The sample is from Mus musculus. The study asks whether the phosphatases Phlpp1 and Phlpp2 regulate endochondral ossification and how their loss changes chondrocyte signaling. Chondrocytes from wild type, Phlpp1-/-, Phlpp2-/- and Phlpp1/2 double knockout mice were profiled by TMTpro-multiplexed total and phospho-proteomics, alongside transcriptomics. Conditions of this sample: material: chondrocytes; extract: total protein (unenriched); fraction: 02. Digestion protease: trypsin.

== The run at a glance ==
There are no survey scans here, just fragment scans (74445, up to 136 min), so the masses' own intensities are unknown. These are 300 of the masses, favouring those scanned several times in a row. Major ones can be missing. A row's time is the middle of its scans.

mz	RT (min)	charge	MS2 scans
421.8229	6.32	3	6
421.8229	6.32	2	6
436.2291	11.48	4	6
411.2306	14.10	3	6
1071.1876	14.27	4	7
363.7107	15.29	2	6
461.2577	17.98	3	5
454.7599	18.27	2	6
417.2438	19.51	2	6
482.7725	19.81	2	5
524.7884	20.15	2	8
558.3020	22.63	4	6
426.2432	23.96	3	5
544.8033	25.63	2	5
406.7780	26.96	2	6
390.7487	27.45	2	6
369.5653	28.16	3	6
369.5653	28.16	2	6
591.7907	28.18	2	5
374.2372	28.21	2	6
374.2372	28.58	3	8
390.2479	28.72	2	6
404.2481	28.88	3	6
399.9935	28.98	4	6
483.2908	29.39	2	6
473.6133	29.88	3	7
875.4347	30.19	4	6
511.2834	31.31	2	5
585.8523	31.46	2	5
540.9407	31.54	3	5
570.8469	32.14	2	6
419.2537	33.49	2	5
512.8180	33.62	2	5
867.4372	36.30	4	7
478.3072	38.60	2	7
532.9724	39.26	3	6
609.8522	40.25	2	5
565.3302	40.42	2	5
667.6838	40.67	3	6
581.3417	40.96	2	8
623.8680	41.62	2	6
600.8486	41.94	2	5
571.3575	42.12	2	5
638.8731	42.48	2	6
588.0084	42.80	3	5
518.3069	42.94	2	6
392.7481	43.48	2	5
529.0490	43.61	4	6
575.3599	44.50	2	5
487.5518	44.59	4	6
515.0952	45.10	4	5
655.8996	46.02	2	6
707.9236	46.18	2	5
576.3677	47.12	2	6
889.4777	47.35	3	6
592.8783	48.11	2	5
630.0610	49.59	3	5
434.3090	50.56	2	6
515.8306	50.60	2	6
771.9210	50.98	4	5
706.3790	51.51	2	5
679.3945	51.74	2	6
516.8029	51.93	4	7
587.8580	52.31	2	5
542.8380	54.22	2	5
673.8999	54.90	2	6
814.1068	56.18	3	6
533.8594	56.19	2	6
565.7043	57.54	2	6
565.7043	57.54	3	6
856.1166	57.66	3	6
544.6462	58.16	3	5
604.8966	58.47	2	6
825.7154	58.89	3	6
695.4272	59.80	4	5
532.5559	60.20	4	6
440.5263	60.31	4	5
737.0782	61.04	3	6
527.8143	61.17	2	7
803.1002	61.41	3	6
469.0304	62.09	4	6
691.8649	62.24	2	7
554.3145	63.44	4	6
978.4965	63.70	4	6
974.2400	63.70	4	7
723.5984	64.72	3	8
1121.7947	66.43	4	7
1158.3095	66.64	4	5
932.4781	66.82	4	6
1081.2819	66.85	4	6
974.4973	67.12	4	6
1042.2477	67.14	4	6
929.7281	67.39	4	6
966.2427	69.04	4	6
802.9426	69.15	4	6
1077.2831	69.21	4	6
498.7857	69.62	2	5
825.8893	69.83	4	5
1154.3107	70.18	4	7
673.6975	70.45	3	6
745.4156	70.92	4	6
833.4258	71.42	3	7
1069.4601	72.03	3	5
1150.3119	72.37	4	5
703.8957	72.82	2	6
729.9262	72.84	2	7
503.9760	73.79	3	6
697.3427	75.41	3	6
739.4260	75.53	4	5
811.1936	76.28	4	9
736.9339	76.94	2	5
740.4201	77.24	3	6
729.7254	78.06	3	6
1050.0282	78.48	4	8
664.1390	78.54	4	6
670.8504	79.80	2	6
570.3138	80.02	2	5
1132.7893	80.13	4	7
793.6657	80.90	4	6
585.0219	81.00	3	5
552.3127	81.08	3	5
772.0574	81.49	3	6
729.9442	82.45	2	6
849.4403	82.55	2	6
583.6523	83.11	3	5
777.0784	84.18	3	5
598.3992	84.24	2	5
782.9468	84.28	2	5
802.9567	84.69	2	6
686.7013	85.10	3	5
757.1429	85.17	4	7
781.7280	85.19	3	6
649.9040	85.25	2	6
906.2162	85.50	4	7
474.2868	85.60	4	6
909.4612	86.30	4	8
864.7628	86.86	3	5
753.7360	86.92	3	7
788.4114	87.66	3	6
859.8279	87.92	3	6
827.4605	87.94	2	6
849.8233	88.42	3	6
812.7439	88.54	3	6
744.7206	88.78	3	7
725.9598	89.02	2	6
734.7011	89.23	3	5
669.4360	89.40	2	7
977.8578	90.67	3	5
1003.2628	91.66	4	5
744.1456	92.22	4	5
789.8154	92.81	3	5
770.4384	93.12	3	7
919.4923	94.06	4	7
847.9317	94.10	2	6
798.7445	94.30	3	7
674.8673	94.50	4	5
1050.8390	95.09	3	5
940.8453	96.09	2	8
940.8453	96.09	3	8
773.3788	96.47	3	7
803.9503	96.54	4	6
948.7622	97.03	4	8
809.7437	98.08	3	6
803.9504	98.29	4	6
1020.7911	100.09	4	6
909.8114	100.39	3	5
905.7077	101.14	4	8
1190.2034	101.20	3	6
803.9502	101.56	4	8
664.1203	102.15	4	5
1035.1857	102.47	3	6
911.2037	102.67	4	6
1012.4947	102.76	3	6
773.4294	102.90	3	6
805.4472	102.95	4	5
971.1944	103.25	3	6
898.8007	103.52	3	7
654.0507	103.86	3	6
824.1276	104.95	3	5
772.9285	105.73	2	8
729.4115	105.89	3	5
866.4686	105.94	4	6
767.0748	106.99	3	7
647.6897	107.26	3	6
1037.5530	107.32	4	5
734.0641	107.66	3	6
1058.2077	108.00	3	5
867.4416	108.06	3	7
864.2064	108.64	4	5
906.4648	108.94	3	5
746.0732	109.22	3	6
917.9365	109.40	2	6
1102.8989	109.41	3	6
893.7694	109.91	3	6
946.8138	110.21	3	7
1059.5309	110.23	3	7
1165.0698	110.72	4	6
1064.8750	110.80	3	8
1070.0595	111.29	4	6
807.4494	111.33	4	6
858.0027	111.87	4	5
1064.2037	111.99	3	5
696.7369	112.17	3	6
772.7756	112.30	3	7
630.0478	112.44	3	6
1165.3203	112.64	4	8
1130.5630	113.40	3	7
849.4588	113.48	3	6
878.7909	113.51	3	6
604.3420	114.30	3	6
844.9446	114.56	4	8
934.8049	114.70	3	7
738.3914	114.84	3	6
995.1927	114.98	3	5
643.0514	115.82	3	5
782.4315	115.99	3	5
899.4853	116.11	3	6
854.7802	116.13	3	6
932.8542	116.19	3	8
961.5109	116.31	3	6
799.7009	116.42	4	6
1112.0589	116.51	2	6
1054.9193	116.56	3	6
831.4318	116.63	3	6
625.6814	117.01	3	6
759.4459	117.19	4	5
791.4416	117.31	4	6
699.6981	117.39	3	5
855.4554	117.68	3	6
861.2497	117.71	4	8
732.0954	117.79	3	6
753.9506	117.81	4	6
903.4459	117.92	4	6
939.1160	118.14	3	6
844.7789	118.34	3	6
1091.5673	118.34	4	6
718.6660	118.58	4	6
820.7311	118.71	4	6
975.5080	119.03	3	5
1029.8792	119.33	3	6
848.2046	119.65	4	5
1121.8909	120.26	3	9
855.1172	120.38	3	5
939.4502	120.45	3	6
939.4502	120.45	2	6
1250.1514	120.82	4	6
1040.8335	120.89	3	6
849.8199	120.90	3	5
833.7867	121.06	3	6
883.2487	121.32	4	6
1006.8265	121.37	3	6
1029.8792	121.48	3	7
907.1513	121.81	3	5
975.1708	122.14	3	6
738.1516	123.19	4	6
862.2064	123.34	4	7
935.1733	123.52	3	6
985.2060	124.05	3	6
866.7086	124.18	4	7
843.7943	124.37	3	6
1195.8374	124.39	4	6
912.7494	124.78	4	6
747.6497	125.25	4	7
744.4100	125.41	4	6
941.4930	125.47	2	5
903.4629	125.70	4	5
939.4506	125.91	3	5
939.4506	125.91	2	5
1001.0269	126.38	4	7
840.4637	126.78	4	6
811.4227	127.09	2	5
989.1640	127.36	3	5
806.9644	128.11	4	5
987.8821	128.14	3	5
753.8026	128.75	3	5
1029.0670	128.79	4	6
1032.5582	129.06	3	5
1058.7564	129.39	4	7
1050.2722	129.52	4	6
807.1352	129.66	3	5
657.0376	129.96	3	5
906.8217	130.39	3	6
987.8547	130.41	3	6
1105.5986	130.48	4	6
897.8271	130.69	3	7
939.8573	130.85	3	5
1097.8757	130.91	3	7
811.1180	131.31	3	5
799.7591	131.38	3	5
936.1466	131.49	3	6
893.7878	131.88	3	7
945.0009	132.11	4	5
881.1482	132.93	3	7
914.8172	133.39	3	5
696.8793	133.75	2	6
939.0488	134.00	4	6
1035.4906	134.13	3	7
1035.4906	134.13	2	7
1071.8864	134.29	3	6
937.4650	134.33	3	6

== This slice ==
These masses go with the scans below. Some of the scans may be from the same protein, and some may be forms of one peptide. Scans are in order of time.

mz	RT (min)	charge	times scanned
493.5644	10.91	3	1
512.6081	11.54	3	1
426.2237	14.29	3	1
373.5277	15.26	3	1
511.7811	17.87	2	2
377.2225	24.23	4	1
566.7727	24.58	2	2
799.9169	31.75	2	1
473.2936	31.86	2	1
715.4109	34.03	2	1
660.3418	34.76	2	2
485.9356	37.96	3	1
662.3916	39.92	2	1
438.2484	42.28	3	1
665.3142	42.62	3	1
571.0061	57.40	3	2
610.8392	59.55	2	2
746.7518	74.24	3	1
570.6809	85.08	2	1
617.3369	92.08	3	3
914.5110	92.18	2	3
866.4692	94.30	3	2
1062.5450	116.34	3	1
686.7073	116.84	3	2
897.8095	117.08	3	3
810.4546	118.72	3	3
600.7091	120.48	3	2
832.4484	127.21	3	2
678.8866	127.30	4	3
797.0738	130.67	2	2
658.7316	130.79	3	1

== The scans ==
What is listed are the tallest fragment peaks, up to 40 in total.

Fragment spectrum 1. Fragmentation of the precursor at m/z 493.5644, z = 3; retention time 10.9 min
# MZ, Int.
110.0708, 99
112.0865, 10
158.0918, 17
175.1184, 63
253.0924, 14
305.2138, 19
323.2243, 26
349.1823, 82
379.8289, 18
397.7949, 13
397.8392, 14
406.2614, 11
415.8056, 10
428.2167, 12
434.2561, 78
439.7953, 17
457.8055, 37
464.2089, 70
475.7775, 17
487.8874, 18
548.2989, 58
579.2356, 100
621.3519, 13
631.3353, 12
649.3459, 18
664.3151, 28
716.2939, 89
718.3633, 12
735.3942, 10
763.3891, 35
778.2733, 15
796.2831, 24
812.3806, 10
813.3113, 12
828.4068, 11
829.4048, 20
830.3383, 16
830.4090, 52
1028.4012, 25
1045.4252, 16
ID: [TMTpro]-ENTNHDDSSR
Confidence: firm
Fragment annotation: 110.0708 = Imm-H, 112.0865 = Imm-R-17, 158.0918 = y1-17, 175.1184 = y1, 253.0924 = int(HD), 305.2138 = tag ion, 349.1823 = y3, 406.2614 = a1, 434.2561 = b1, 464.2089 = y4, 487.8874 = parent-17(3+), 548.2989 = b2, 579.2356 = y5, 621.3519 = a3, 631.3353 = b3-18, 649.3459 = b3, 716.2939 = y6, 735.3942 = a4, 763.3891 = b4, 813.3113 = y7-17, 830.3383 = y7, 1028.4012 = y9-17, 1045.4252 = y9

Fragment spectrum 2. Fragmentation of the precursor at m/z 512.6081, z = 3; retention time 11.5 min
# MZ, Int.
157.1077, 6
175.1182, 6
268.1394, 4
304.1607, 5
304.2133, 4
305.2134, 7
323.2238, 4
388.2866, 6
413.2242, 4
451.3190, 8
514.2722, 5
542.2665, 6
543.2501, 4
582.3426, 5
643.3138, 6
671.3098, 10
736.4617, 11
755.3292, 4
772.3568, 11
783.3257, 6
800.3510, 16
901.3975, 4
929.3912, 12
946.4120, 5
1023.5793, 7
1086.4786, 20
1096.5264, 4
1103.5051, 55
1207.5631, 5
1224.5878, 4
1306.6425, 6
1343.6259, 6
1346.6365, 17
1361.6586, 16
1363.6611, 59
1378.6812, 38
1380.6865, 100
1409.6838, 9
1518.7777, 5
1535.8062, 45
ID: RQQEEEERK[TMTpro]
Confidence: firm
Fragment annotation: 268.1394 = b2-17, 304.2133 = y2(2+), 305.2134 = tag ion, 413.2242 = b3, 451.3190 = y1, 514.2722 = a4, 542.2665 = b4, 543.2501 = b8(2+), 643.3138 = a5, 671.3098 = b5, 736.4617 = y3, 772.3568 = a6, 783.3257 = b6-17, 800.3510 = b6, 901.3975 = a7, 929.3912 = b7, 1535.8062 = parent

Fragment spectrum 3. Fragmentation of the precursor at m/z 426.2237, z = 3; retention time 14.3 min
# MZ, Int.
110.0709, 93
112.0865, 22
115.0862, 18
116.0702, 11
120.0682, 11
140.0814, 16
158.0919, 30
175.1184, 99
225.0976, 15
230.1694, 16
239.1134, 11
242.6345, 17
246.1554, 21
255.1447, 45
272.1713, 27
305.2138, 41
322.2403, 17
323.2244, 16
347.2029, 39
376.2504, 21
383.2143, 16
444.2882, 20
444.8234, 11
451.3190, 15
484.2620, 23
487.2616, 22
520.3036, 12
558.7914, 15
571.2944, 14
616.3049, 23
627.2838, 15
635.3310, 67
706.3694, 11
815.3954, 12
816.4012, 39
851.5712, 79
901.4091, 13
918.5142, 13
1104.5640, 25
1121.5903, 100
ID: [TMTpro]-ASGDASHTAR
Confidence: firm
Fragment annotation: 110.0709 = Imm-H, 112.0865 = Imm-R-17, 158.0919 = y1-17, 175.1184 = y1, 225.0976 = int(SH), 239.1134 = int(HT), 242.6345 = y4(2+), 246.1554 = y2, 305.2138 = tag ion, 347.2029 = y3, 376.2504 = b1, 484.2620 = y4, 520.3036 = b3, 571.2944 = y5, 635.3310 = b4, 706.3694 = b5, 901.4091 = y9

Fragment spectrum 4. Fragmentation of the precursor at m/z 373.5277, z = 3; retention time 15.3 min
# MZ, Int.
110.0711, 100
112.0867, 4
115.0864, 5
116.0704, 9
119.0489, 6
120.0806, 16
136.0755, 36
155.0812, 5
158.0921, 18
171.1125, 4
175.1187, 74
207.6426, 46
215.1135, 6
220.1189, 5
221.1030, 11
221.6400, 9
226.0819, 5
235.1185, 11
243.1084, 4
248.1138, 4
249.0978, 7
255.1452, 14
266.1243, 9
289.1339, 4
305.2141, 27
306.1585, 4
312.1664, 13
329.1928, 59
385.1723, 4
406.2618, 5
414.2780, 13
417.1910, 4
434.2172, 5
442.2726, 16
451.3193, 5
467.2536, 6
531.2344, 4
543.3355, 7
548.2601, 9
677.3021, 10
ID: [TMTpro]-HQ[Deamidated]NAMGR
Confidence: good
Next best: [TMTpro]-HQN[Deamidated]AMGR [speculative]
The site of the modification is ambiguous.
Fragment annotation, taking the likeliest candidate: 110.0711 = Imm-H, 112.0867 = Imm-R-17, 158.0921 = y1-17, 175.1187 = y1, 215.1135 = y2-17, 221.6400 = b1(2+), 305.2141 = tag ion, 414.2780 = a1, 417.1910 = y4-17, 434.2172 = y4, 442.2726 = b1, 531.2344 = y5-17, 548.2601 = y5, 677.3021 = y6

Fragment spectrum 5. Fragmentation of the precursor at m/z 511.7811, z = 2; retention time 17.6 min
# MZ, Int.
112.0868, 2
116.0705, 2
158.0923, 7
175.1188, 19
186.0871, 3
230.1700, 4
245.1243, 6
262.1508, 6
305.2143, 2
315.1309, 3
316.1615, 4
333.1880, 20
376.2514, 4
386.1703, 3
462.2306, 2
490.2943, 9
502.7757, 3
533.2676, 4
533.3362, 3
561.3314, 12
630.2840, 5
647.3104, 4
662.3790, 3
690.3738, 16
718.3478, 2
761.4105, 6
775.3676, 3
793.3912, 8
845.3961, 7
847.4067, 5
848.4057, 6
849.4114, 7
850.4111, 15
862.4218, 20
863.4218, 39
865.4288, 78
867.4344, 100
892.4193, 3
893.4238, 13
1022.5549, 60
ID: [TMTpro]-ANAEASR
Confidence: firm
Fragment annotation: 112.0868 = Imm-R-17, 158.0923 = y1-17, 175.1188 = y1, 245.1243 = y2-17, 262.1508 = y2, 305.2143 = tag ion, 315.1309 = int(NAE), 316.1615 = y3-17, 333.1880 = y3, 376.2514 = b1, 462.2306 = y4, 490.2943 = b2, 502.7757 = parent-18(2+), 533.2676 = y5, 533.3362 = a3, 561.3314 = b3, 630.2840 = y6-17, 647.3104 = y6, 662.3790 = a4, 690.3738 = b4, 761.4105 = b5, 1022.5549 = parent

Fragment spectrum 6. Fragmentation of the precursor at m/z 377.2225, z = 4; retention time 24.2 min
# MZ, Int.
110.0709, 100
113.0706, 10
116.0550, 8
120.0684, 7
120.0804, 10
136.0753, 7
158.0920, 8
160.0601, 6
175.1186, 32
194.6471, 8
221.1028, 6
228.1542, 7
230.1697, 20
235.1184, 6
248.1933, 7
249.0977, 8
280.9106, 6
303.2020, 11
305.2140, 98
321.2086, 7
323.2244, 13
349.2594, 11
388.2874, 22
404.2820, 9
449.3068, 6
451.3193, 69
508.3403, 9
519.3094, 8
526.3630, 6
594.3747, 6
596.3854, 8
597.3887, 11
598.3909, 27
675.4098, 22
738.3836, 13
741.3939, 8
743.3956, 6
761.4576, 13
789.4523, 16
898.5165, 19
ID: [TMTpro]-VDRNHEK[TMTpro]
Confidence: good
Fragment annotation: 110.0709 = Imm-H, 305.2140 = tag ion, 404.2820 = b1, 451.3193 = y1, 519.3094 = b2, 675.4098 = b3, 761.4576 = a4, 789.4523 = b4

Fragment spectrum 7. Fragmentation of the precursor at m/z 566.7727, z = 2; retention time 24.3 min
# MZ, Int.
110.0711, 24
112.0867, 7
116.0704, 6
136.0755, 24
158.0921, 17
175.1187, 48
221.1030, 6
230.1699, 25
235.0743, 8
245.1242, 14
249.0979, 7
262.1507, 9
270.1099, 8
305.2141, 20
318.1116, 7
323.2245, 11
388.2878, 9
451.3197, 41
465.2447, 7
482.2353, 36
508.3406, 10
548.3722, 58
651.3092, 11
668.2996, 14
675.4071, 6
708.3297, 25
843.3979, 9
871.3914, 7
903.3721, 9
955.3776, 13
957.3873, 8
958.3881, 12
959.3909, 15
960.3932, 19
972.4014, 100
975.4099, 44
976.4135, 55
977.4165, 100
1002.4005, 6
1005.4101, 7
ID: [TMTpro]-C[Carbamidomethyl]GEGYSR
Confidence: firm
Fragment annotation: 112.0867 = Imm-R-17, 136.0755 = Imm-Y, 158.0921 = y1-17, 175.1187 = y1, 245.1242 = y2-17, 262.1507 = y2, 305.2141 = tag ion, 465.2447 = b1, 482.2353 = y4, 651.3092 = b3, 668.2996 = y6, 708.3297 = b4, 843.3979 = a5, 871.3914 = b5

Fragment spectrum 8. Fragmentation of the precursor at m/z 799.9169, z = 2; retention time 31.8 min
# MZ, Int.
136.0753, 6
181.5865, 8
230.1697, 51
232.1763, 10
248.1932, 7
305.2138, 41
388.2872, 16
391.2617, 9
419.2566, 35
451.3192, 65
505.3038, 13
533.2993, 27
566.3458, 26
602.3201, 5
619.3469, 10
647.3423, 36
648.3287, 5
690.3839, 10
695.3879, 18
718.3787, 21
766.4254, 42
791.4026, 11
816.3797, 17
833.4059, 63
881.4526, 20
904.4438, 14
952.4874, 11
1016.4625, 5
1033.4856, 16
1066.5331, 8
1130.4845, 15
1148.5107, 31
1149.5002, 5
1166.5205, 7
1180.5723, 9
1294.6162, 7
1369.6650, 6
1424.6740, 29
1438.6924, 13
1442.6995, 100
ID: [TMTpro]-NNNADAEDK[TMTpro]
Confidence: firm
Fragment annotation: 305.2138 = tag ion, 391.2617 = a1, 419.2566 = b1, 451.3192 = y1, 505.3038 = a2, 533.2993 = b2, 566.3458 = y2, 619.3469 = a3, 647.3423 = b3, 690.3839 = a4, 695.3879 = y3, 718.3787 = b4, 766.4254 = y4, 791.4026 = parent-17(2+), 816.3797 = b5-17, 833.4059 = b5, 881.4526 = y5, 904.4438 = b6, 952.4874 = y6, 1016.4625 = b7-17, 1033.4856 = b7, 1066.5331 = y7, 1148.5107 = b8, 1180.5723 = y8

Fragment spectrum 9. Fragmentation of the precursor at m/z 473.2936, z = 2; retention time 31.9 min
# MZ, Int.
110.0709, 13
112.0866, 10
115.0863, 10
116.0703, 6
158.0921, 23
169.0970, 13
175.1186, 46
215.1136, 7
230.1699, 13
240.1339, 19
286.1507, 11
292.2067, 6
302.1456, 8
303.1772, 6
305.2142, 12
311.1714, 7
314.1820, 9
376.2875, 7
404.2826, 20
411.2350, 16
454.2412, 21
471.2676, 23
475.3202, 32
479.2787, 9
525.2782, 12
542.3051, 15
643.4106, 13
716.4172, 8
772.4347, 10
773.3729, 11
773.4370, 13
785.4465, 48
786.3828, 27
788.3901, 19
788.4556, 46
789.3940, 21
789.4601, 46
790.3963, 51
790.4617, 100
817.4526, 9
ID: [TMTpro]-VAPAAGR
Confidence: good
Fragment annotation: 112.0866 = Imm-R-17, 158.0921 = y1-17, 175.1186 = y1, 215.1136 = y2-17, 240.1339 = int(APA), 286.1507 = y3-17, 303.1772 = y3, 305.2142 = tag ion, 311.1714 = int(APAA), 376.2875 = a1, 404.2826 = b1, 454.2412 = y5-17, 471.2676 = y5, 475.3202 = b2, 525.2782 = y6-17, 542.3051 = y6, 643.4106 = b4

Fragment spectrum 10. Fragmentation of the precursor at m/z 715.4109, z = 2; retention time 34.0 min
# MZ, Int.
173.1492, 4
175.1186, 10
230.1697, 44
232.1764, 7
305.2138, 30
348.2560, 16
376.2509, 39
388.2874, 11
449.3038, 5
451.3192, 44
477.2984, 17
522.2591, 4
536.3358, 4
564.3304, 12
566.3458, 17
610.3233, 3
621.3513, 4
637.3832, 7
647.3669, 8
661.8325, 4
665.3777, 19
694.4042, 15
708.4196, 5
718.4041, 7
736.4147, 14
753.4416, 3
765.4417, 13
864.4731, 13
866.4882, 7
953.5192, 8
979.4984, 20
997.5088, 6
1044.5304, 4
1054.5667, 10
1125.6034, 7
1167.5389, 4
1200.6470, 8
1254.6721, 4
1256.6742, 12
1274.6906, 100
ID: [TMTpro]-ATSTAQDK[TMTpro]
Confidence: firm
Fragment annotation: 305.2138 = tag ion, 348.2560 = a1, 376.2509 = b1, 449.3038 = a2, 451.3192 = y1, 477.2984 = b2, 536.3358 = a3, 564.3304 = b3, 566.3458 = y2, 637.3832 = a4, 647.3669 = b4-18, 665.3777 = b4, 694.4042 = y3, 708.4196 = a5, 718.4041 = b5-18, 736.4147 = b5, 765.4417 = y4, 864.4731 = b6, 866.4882 = y5, 953.5192 = y6, 979.4984 = b7, 1054.5667 = y7

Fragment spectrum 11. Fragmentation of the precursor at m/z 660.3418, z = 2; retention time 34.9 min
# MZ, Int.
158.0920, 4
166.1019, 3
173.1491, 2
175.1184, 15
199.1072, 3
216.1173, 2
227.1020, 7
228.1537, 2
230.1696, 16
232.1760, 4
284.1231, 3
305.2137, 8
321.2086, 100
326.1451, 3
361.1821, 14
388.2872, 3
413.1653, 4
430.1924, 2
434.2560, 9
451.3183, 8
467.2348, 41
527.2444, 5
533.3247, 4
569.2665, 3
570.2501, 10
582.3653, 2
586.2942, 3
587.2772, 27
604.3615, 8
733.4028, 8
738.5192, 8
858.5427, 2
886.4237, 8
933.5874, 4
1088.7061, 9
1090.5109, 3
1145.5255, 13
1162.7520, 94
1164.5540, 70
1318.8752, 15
ID: [TMTpro]-EVAEPEGER
Confidence: firm
Fragment annotation: 158.0920 = y1-17, 175.1184 = y1, 305.2137 = tag ion, 361.1821 = y3, 434.2560 = b1, 533.3247 = b2, 569.2665 = y5-18, 570.2501 = y5-17, 587.2772 = y5, 604.3615 = b3, 733.4028 = b4, 886.4237 = y8

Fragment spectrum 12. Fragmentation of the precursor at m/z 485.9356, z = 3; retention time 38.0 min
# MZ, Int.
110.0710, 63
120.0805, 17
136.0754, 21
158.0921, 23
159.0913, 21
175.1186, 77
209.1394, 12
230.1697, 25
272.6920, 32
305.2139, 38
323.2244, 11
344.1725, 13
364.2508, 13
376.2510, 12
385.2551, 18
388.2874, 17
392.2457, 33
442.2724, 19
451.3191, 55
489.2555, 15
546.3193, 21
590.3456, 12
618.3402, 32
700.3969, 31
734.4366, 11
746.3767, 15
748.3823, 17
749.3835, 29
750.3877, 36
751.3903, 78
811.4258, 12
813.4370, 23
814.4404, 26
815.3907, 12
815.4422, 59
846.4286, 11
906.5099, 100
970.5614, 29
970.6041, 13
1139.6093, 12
ID: [TMTpro]-SPEHSVEPIR at M+1
Confidence: firm
Fragment annotation: 110.0710 = Imm-H, 158.0921 = y1-17, 175.1186 = y1, 305.2139 = tag ion, 364.2508 = a1, 385.2551 = y3, 392.2457 = b1, 590.3456 = a3, 618.3402 = b3, 700.3969 = y6

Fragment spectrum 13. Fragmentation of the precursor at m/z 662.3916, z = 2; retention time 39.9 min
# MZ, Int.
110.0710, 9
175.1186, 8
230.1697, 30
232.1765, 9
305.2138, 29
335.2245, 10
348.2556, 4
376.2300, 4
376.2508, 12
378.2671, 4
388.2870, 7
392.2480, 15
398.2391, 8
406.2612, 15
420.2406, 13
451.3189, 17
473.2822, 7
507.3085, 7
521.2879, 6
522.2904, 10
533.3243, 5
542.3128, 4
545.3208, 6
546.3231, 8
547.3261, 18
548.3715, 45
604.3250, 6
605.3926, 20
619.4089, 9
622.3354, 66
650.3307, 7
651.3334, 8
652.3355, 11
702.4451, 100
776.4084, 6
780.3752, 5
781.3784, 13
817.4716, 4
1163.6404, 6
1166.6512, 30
ID: [TMTpro]-TTDPGPK[TMTpro]
Confidence: firm
Fragment annotation: 305.2138 = tag ion, 378.2671 = a1, 406.2612 = b1, 451.3189 = y1, 507.3085 = b2, 548.3715 = y2, 604.3250 = b3-18, 605.3926 = y3, 622.3354 = b3, 702.4451 = y4, 776.4084 = b5, 817.4716 = y5

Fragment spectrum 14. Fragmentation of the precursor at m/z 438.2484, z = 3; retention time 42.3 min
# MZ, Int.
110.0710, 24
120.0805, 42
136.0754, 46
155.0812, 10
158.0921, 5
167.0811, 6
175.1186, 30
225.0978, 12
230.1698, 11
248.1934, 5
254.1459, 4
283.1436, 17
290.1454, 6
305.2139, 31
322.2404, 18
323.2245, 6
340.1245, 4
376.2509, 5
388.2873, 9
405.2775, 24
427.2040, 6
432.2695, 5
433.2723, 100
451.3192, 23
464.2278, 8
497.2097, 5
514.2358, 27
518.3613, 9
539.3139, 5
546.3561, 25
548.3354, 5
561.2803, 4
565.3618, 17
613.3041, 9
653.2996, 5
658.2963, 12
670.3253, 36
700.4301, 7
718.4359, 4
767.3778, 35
ID: [TMTpro]-QLPGVSHDR
Confidence: firm
Fragment annotation: 110.0710 = Imm-H, 155.0812 = int(PG), 158.0921 = y1-17, 175.1186 = y1, 225.0978 = int(SH), 290.1454 = y2, 305.2139 = tag ion, 340.1245 = int(SHD), 405.2775 = a1, 427.2040 = y3, 433.2723 = b1, 497.2097 = y4-17, 514.2358 = y4, 518.3613 = a2, 546.3561 = b2, 613.3041 = y5, 653.2996 = y6-17, 670.3253 = y6, 700.4301 = b4, 767.3778 = y7

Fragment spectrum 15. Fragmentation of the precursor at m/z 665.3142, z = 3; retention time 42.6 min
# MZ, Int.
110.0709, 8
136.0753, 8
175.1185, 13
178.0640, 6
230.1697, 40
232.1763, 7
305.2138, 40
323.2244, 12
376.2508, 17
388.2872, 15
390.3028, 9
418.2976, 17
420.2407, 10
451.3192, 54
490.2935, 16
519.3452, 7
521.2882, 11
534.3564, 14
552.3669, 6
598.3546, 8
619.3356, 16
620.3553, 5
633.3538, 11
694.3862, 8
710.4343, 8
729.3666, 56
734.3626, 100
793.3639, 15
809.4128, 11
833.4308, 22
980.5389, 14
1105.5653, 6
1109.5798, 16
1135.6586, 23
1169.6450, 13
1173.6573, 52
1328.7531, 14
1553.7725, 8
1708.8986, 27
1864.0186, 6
ID: [TMTpro]-ANEDVC[Carbamidomethyl]QDC[Carbamidomethyl]M[Oxidation]K[TMTpro]
Confidence: firm
Fragment annotation: 305.2138 = tag ion, 376.2508 = b1, 451.3192 = y1, 490.2935 = b2, 534.3564 = y2-64, 598.3546 = y2, 619.3356 = b3, 694.3862 = y3-64, 734.3626 = b4, 809.4128 = y4-64, 833.4308 = b5

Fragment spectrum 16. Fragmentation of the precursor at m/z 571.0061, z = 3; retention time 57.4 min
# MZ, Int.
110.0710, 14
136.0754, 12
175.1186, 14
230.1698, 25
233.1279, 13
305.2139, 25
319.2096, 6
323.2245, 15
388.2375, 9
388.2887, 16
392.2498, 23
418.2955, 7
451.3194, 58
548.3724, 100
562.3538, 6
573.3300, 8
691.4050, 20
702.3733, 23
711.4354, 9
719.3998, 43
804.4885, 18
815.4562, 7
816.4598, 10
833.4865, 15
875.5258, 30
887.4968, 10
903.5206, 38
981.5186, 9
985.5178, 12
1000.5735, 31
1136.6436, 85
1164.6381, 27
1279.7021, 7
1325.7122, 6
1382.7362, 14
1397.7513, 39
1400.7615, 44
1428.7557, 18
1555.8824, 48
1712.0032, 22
ID: [TMTpro]-REELAPYPK[TMTpro]
Confidence: firm
Fragment annotation: 136.0754 = Imm-Y, 305.2139 = tag ion, 451.3194 = y1, 548.3724 = y2, 573.3300 = b2-17, 691.4050 = a3, 702.3733 = b3-17, 711.4354 = y3, 719.3998 = b3, 815.4562 = b4-17, 875.5258 = a5, 903.5206 = b5, 1000.5735 = b6

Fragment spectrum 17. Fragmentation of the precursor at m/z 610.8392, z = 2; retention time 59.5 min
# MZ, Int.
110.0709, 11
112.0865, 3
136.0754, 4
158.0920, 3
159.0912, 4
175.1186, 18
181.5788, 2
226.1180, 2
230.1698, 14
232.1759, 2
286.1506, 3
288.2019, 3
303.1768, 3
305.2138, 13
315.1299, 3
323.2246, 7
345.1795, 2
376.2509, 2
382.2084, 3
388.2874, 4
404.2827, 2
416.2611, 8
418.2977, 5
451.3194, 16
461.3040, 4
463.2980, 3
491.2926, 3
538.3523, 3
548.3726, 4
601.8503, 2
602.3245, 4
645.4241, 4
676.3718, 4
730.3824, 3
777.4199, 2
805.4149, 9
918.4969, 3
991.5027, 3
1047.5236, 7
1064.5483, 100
ID: [TMTpro]-WQGELQR
Confidence: firm
Fragment annotation: 112.0865 = Imm-R-17, 158.0920 = y1-17, 159.0912 = Imm-W, 175.1186 = y1, 286.1506 = y2-17, 303.1768 = y2, 305.2138 = tag ion, 315.1299 = int(QGE), 416.2611 = y3, 463.2980 = a1, 491.2926 = b1, 602.3245 = y5, 676.3718 = b3, 730.3824 = y6, 777.4199 = a4, 805.4149 = b4, 918.4969 = b5

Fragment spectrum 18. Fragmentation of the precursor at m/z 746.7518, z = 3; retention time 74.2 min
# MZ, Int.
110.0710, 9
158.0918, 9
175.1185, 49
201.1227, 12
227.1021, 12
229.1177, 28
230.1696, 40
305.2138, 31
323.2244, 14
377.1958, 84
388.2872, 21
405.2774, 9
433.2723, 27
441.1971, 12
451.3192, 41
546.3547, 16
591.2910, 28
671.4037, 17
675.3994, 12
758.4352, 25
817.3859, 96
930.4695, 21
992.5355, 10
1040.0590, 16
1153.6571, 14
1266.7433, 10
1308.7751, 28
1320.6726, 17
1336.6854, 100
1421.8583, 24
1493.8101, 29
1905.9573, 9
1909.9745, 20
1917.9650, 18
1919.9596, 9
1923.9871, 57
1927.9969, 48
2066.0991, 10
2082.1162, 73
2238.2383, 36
ID: [TMTpro]-QLESNK[TMTpro]IPEVDMAR
Confidence: firm
Fragment annotation: 158.0918 = y1-17, 175.1185 = y1, 305.2138 = tag ion, 377.1958 = y3, 405.2774 = a1, 433.2723 = b1, 441.1971 = int(PEVD), 546.3547 = b2, 591.2910 = y5, 675.3994 = b3, 817.3859 = y7, 930.4695 = y8, 1308.7751 = b6, 1421.8583 = b7, 2238.2383 = parent

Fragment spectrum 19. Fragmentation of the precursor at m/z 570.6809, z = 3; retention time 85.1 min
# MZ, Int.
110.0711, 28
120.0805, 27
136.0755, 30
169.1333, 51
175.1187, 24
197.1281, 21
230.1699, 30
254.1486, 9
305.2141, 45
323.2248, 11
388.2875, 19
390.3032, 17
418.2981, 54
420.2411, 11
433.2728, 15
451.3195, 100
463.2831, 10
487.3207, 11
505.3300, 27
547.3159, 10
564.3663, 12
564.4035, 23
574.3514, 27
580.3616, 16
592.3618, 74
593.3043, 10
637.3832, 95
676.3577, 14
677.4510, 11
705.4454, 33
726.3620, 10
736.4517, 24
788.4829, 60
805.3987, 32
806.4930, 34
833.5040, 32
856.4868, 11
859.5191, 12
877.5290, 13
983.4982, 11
ID: [TMTpro]-LSSLTAPVGEK[TMTpro]
Confidence: firm
Fragment annotation: 169.1333 = int(PV-28), 197.1281 = int(PV), 254.1486 = int(PVG), 305.2141 = tag ion, 390.3032 = a1, 418.2981 = b1, 451.3195 = y1, 487.3207 = b2-18, 505.3300 = b2, 564.3663 = a3, 574.3514 = b3-18, 580.3616 = y2, 592.3618 = b3, 637.3832 = y3, 677.4510 = a4, 705.4454 = b4, 736.4517 = y4, 788.4829 = b5-18, 806.4930 = b5, 833.5040 = y5, 859.5191 = b6-18, 877.5290 = b6

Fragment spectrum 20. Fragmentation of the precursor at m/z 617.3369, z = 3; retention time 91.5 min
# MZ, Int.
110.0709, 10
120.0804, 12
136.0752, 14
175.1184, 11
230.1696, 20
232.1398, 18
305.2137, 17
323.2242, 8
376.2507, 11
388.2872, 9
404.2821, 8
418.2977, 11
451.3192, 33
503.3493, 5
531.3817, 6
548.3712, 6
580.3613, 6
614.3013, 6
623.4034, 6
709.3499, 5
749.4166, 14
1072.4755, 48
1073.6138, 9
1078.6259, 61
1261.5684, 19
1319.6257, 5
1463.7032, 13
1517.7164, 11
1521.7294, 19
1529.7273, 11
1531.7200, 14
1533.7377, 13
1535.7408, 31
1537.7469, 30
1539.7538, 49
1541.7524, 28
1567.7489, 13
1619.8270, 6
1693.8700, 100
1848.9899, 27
ID: [TMTpro]-AAYFGIYDTAK[TMTpro] with a sodium ion in place of a proton (+21.982 Da) (unlocalised)
Confidence: speculative
Fragment annotation: 120.0804 = Imm-F, 136.0752 = Imm-Y, 305.2137 = tag ion, 376.2507 = b1, 451.3192 = y1, 623.4034 = y3

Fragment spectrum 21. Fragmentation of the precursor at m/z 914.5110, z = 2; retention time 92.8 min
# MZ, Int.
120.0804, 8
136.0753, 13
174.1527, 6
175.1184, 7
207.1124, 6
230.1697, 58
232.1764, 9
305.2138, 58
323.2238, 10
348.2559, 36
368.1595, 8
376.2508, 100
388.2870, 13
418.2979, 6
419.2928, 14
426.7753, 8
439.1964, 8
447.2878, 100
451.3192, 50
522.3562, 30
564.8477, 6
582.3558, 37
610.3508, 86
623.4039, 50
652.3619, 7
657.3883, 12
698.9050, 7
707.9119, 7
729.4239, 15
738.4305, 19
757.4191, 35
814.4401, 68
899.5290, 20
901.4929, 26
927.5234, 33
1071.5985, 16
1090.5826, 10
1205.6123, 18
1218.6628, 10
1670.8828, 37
ID: [TMTpro]-AAYFGIYDTAK[TMTpro]
Confidence: firm
Fragment annotation: 120.0804 = Imm-F, 136.0753 = Imm-Y, 305.2138 = tag ion, 348.2559 = a1, 368.1595 = int(YFG), 376.2508 = b1, 419.2928 = a2, 439.1964 = int(AYFG), 447.2878 = b2, 451.3192 = y1, 522.3562 = y2, 582.3558 = a3, 610.3508 = b3, 623.4039 = y3, 729.4239 = a4, 738.4305 = y4, 757.4191 = b4, 814.4401 = b5, 899.5290 = a6, 901.4929 = y5, 927.5234 = b6, 1071.5985 = y7, 1090.5826 = b7, 1205.6123 = b8, 1218.6628 = y8

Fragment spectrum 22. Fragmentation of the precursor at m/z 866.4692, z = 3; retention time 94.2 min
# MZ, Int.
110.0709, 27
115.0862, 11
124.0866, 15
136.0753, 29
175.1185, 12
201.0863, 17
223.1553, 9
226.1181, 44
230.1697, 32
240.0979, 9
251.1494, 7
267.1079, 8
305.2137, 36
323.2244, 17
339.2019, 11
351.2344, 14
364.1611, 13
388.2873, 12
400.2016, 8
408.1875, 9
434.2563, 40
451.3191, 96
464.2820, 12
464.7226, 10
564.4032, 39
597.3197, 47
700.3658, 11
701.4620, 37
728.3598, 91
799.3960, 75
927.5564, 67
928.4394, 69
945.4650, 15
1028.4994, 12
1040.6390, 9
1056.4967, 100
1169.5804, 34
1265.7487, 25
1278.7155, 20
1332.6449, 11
ID: [TMTpro]-EYMAEQIYPQLPEHLK[TMTpro]
Confidence: firm
Fragment annotation: 110.0709 = Imm-H, 136.0753 = Imm-Y, 201.0863 = int(AE), 223.1553 = int(HL-28), 226.1181 = int(PQ), 251.1494 = int(HL), 267.1079 = int(EH), 305.2137 = tag ion, 339.2019 = int(PQL), 351.2344 = y3(2+), 364.1611 = int(PEH), 434.2563 = b1, 451.3191 = y1, 464.2820 = y5(2+), 564.4032 = y2, 597.3197 = b2, 700.3658 = a3, 701.4620 = y3, 728.3598 = b3, 799.3960 = b4, 927.5564 = y5, 928.4394 = b5, 1028.4994 = a6, 1040.6390 = y6, 1056.4967 = b6, 1169.5804 = b7, 1265.7487 = y8, 1332.6449 = b8

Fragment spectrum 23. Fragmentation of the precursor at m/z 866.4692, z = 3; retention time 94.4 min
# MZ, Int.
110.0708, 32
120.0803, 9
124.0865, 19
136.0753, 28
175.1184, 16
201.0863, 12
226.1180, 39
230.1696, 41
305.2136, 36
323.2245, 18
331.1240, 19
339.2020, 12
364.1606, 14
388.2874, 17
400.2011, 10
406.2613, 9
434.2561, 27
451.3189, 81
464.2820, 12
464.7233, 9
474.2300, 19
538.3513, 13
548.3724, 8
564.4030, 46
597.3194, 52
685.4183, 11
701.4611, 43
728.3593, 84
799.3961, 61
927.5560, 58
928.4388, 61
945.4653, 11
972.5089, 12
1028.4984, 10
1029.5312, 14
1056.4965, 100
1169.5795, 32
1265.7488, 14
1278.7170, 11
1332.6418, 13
Same precursor as scan 22 and at about the same time. Shared peaks include scan 22's b7, b8, y1, y2, y3, y5, y5(2+) and y8.
ID: [TMTpro]-EYMAEQIYPQLPEHLK[TMTpro]
Confidence: firm
Fragment annotation: 110.0708 = Imm-H, 136.0753 = Imm-Y, 201.0863 = int(AE), 226.1180 = int(PQ), 305.2136 = tag ion, 339.2020 = int(PQL), 364.1606 = int(PEH), 406.2613 = a1, 434.2561 = b1, 451.3189 = y1, 464.2820 = y5(2+), 564.4030 = y2, 597.3194 = b2, 701.4611 = y3, 728.3593 = b3, 799.3961 = b4, 927.5560 = y5, 928.4388 = b5, 1028.4984 = a6, 1056.4965 = b6, 1169.5795 = b7, 1265.7488 = y8, 1332.6418 = b8

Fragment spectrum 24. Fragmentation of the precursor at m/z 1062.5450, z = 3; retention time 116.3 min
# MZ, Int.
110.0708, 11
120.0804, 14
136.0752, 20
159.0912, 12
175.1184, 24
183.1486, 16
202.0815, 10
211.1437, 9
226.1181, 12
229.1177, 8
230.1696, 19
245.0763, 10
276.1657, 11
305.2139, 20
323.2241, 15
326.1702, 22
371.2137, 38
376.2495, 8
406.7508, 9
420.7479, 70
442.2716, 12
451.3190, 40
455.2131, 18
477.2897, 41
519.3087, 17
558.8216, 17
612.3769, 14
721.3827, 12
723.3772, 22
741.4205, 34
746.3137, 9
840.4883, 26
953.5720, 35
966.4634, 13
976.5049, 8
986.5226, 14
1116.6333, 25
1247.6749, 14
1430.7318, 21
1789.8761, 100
ID: not identified

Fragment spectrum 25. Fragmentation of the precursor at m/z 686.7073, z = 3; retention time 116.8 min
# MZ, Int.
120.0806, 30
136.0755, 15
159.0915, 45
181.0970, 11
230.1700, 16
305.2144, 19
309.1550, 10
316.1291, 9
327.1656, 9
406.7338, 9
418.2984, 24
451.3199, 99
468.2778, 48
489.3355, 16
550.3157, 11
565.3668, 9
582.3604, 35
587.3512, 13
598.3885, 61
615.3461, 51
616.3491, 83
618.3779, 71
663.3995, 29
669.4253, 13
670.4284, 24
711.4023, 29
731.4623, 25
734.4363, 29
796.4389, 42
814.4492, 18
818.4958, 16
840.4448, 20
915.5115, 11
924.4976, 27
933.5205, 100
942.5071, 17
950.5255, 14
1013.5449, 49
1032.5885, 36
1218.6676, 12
ID: [TMTpro]-LAEISDVWEEMK[TMTpro]
Confidence: firm
Fragment annotation: 159.0915 = Imm-W, 305.2144 = tag ion, 316.1291 = int(WE), 418.2984 = b1, 451.3199 = y1, 489.3355 = b2, 582.3604 = y2, 618.3779 = b3, 711.4023 = y3, 731.4623 = b4, 818.4958 = b5, 840.4448 = y4, 915.5115 = b6-18, 933.5205 = b6, 1032.5885 = b7, 1218.6676 = b8

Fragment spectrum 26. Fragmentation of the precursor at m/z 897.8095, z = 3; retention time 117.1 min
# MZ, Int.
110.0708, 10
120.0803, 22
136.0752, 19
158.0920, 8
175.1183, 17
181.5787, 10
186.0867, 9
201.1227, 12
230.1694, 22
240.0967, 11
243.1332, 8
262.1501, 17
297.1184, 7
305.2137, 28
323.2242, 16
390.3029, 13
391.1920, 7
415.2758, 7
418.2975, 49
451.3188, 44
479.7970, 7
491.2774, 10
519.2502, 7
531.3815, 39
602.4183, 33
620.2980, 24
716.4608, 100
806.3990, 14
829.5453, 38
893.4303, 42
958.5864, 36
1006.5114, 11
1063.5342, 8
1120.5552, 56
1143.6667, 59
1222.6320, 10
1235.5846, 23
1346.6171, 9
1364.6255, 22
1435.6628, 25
ID: [TMTpro]-ILANLEQGLAEDGGLSSVTQESR
Confidence: firm
Fragment annotation: 158.0920 = y1-17, 175.1183 = y1, 186.0867 = int(AN), 201.1227 = int(LS), 243.1332 = int(LE), 262.1501 = y2, 305.2137 = tag ion, 390.3029 = a1, 391.1920 = y3, 418.2975 = b1, 519.2502 = y4, 531.3815 = b2, 602.4183 = b3, 620.2980 = y5, 716.4608 = b4, 806.3990 = y7, 829.5453 = b5, 893.4303 = y8, 958.5864 = b6, 1006.5114 = y9, 1063.5342 = y10, 1120.5552 = y11, 1143.6667 = b8, 1235.5846 = y12, 1346.6171 = y13-18, 1364.6255 = y13, 1435.6628 = y14

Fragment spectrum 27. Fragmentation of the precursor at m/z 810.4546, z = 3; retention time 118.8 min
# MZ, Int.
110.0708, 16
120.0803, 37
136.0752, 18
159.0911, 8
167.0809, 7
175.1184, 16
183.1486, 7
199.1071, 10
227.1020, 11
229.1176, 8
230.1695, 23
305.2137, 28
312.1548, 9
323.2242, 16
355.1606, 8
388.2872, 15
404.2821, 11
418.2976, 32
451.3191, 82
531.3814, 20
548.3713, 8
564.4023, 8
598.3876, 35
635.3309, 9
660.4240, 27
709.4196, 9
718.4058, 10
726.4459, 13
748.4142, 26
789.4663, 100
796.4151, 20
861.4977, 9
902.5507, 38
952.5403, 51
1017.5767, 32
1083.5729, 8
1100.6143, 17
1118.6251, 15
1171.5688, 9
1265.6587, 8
ID: [TMTpro]-ILEEIDTM[Oxidation]VLPEQFK[TMTpro]
Confidence: firm
Fragment annotation: 120.0803 = Imm-F, 199.1071 = int(PE-28), 227.1020 = int(PE), 229.1176 = int(ID), 305.2137 = tag ion, 355.1606 = int(PEQ), 418.2976 = b1, 451.3191 = y1, 531.3814 = b2, 598.3876 = y2, 660.4240 = b3, 709.4196 = y3-17, 726.4459 = y3, 789.4663 = b4, 902.5507 = b5, 952.5403 = y5, 1017.5767 = b6, 1100.6143 = b7-18, 1118.6251 = b7, 1265.6587 = b8

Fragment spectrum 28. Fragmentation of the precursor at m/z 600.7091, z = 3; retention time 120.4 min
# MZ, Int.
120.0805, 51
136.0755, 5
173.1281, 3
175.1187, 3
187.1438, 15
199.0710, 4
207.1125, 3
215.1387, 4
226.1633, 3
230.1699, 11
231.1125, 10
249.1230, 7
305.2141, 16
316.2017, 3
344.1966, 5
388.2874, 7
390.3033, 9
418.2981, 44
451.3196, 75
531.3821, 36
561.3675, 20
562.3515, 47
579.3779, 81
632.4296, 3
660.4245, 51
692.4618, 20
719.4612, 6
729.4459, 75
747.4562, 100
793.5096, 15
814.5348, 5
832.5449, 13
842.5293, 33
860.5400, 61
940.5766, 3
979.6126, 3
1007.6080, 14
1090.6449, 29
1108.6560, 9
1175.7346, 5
ID: [TMTpro]-LIESLFTIQK[TMTpro]
Confidence: firm
Fragment annotation: 120.0805 = Imm-F, 187.1438 = int(TI-28), 215.1387 = int(TI), 226.1633 = y1(2+), 231.1125 = int(FT-18), 249.1230 = int(FT), 305.2141 = tag ion, 390.3033 = a1, 418.2981 = b1, 451.3196 = y1, 531.3821 = b2, 561.3675 = y2-18, 562.3515 = y2-17, 579.3779 = y2, 632.4296 = a3, 660.4245 = b3, 692.4618 = y3, 719.4612 = a4, 729.4459 = b4-18, 747.4562 = b4, 793.5096 = y4, 832.5449 = a5, 842.5293 = b5-18, 860.5400 = b5, 940.5766 = y5, 979.6126 = a6, 1007.6080 = b6, 1090.6449 = b7-18, 1108.6560 = b7

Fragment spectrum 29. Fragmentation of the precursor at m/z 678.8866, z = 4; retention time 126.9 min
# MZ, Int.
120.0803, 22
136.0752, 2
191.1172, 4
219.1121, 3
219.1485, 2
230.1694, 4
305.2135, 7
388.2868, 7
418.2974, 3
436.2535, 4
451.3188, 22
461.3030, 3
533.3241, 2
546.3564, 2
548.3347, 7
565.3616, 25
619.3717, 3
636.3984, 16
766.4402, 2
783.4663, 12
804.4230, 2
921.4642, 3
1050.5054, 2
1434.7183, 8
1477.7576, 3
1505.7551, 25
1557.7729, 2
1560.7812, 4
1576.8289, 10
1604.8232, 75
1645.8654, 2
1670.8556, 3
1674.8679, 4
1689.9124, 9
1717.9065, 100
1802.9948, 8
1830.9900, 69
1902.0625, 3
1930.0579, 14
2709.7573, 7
ID: [TMTpro]-MLQEDELRDAVLLVFANK[TMTpro]
Confidence: firm
Fragment annotation: 120.0803 = Imm-F, 191.1172 = int(FA-28), 219.1121 = int(FA), 305.2135 = tag ion, 436.2535 = b1, 451.3188 = y1, 548.3347 = y2-17, 565.3616 = y2, 619.3717 = y3-17, 636.3984 = y3, 766.4402 = y4-17, 783.4663 = y4, 921.4642 = b5, 1050.5054 = b6, 1434.7183 = b9, 1477.7576 = a10, 1505.7551 = b10, 1576.8289 = a11, 1604.8232 = b11, 1689.9124 = a12, 1717.9065 = b12, 1802.9948 = a13, 1830.9900 = b13, 1902.0625 = a14, 1930.0579 = b14

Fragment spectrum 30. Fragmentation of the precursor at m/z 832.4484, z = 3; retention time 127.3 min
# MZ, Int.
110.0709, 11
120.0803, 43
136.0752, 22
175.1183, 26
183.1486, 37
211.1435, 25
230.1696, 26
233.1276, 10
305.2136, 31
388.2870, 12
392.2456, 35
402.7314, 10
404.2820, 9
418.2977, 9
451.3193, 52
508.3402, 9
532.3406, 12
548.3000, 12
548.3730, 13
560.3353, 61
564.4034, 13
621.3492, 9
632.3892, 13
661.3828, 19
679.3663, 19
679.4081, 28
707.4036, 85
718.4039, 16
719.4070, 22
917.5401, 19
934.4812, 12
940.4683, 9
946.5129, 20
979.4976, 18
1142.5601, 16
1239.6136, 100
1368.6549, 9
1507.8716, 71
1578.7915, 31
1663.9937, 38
ID: [TMTpro]-SPAFPLPLEPYTQEFLWR
Confidence: firm
Fragment annotation: 120.0803 = Imm-F, 136.0752 = Imm-Y, 175.1183 = y1, 183.1486 = int(PL-28), 211.1435 = int(PL), 305.2136 = tag ion, 392.2456 = b1, 532.3406 = a3, 560.3353 = b3, 621.3492 = y4, 679.4081 = a4, 707.4036 = b4, 917.5401 = b6, 979.4976 = y7, 1142.5601 = y8, 1239.6136 = y9, 1368.6549 = y10, 1578.7915 = y12

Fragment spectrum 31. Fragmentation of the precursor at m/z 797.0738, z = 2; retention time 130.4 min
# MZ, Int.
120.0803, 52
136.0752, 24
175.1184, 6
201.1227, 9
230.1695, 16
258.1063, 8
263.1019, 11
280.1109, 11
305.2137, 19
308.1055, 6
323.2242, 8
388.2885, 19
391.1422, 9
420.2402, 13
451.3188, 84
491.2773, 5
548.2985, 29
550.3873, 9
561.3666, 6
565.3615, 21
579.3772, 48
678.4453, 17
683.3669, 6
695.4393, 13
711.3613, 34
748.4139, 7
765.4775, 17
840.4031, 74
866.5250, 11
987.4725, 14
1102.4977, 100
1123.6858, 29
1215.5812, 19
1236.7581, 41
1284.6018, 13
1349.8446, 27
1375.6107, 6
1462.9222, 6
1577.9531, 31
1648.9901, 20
ID: unidentified

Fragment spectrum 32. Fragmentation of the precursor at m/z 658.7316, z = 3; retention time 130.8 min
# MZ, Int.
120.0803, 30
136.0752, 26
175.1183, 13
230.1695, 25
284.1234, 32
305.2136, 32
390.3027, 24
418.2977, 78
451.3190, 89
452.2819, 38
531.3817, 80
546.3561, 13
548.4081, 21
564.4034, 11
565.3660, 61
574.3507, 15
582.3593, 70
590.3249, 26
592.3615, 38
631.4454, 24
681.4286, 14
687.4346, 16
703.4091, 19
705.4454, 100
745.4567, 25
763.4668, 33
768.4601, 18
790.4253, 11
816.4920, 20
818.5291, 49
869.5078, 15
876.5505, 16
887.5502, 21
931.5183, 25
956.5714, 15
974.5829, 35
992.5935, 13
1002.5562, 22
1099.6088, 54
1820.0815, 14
ID: [TMTpro]-ISSILSSLTSVMK[TMTpro]
Confidence: firm
Fragment annotation: 305.2136 = tag ion, 390.3027 = a1, 418.2977 = b1, 451.3190 = y1, 574.3507 = b3-18, 582.3593 = y2, 592.3615 = b3, 681.4286 = y3, 687.4346 = b4-18, 705.4454 = b4, 768.4601 = y4, 818.5291 = b5, 869.5078 = y5, 887.5502 = b6-18, 974.5829 = b7-18, 992.5935 = b7

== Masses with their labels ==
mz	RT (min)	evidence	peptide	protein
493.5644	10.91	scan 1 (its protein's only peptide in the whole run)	[TMTpro]-ENTNHDDSSR	Chd1 (rests on one peptide)
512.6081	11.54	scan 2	RQQEEEERK[TMTpro]	Sptbn1
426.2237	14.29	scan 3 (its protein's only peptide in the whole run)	[TMTpro]-ASGDASHTAR	Epb41l3 (rests on one peptide)
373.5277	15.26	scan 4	[TMTpro]-HQ[Deamidated]NAMGR (site uncertain)	Sh3pxd2b
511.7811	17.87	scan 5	[TMTpro]-ANAEASR	Pqbp1
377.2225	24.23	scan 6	[TMTpro]-VDRNHEK[TMTpro]	Pqbp1
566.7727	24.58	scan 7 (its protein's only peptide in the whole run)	[TMTpro]-C[Carbamidomethyl]GEGYSR	Prg4 (rests on one peptide)
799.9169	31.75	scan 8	[TMTpro]-NNNADAEDK[TMTpro]	Pqbp1
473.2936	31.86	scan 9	[TMTpro]-VAPAAGR	Sh3pxd2b
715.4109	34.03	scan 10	[TMTpro]-ATSTAQDK[TMTpro]	Vasn
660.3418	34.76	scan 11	[TMTpro]-EVAEPEGER	Smarcc2
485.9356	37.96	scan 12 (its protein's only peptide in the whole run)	[TMTpro]-SPEHSVEPIR at M+1	Kidins220 (rests on one peptide)
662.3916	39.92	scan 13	[TMTpro]-TTDPGPK[TMTpro]	Sh3pxd2b
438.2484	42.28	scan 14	[TMTpro]-QLPGVSHDR	Mxra8
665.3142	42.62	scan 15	[TMTpro]-ANEDVC[Carbamidomethyl]QDC[Carbamidomethyl]M[Oxidation]K[TMTpro]	Psap
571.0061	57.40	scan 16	[TMTpro]-REELAPYPK[TMTpro]	Pqbp1
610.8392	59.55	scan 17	[TMTpro]-WQGELQR	Gtf3c1
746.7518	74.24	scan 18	[TMTpro]-QLESNK[TMTpro]IPEVDMAR	Psap
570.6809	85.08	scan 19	[TMTpro]-LSSLTAPVGEK[TMTpro]	Trappc12
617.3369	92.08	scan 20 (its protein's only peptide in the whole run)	[TMTpro]-AAYFGIYDTAK[TMTpro] with a sodium ion in place of a proton (+21.982 Da); the site is not settled (only a guess)	Slc25a5, if the peptide is right (rests on one peptide)
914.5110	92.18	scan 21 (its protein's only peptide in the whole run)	[TMTpro]-AAYFGIYDTAK[TMTpro]	Slc25a5 (rests on one peptide)
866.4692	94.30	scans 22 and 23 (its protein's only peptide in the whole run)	[TMTpro]-EYMAEQIYPQLPEHLK[TMTpro]	Sqle (rests on one peptide)
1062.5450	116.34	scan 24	unknown	-
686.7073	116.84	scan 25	[TMTpro]-LAEISDVWEEMK[TMTpro]	Sptbn1
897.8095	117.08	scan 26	[TMTpro]-ILANLEQGLAEDGGLSSVTQESR	Trappc12
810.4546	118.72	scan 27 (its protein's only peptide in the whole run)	[TMTpro]-ILEEIDTM[Oxidation]VLPEQFK[TMTpro]	Bag1 (rests on one peptide)
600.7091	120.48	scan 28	[TMTpro]-LIESLFTIQK[TMTpro]	Gtf3c1
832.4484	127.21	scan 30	[TMTpro]-SPAFPLPLEPYTQEFLWR	Gtf3c1
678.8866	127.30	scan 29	[TMTpro]-MLQEDELRDAVLLVFANK[TMTpro]	Arf5
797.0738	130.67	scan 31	unknown	-
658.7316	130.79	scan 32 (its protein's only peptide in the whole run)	[TMTpro]-ISSILSSLTSVMK[TMTpro]	Rprd2 (rests on one peptide)

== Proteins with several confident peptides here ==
- Scans 2 and 25: 2 peptides of Spectrin beta chain, non-erythrocytic 1 (Sptbn1, Q62261). These scans cover residues 1037-1048 and 2089-2097 of its 2363 residues.
- Scans 4, 9 and 13: 3 peptides of SH3 and PX domain-containing protein 2B (Sh3pxd2b, A2AAY5). These scans cover residues 306-312, 732-738 and 789-795 of its 908 residues.
- Scans 5, 6, 8 and 16: 4 peptides of Polyglutamine-binding protein 1 (Pqbp1, Q91VJ5). These scans cover residues 94-102, 110-116, 179-187 and 252-258 of its 263 residues.
- Scans 15 and 18: 2 peptides of Prosaposin (Psap, Q61207). These scans cover residues 152-165 and 192-202 of its 557 residues.
- Scans 17, 28 and 30: 3 peptides of General transcription factor 3C polypeptide 1 (Gtf3c1, Q8K284). These scans cover residues 32-49, 189-195 and 630-639 of its 2101 residues.
- Scans 19 and 26: 2 peptides of Trafficking protein particle complex subunit 12 (Trappc12, Q8K2L8). These scans cover residues 298-308 and 573-595 of its 797 residues.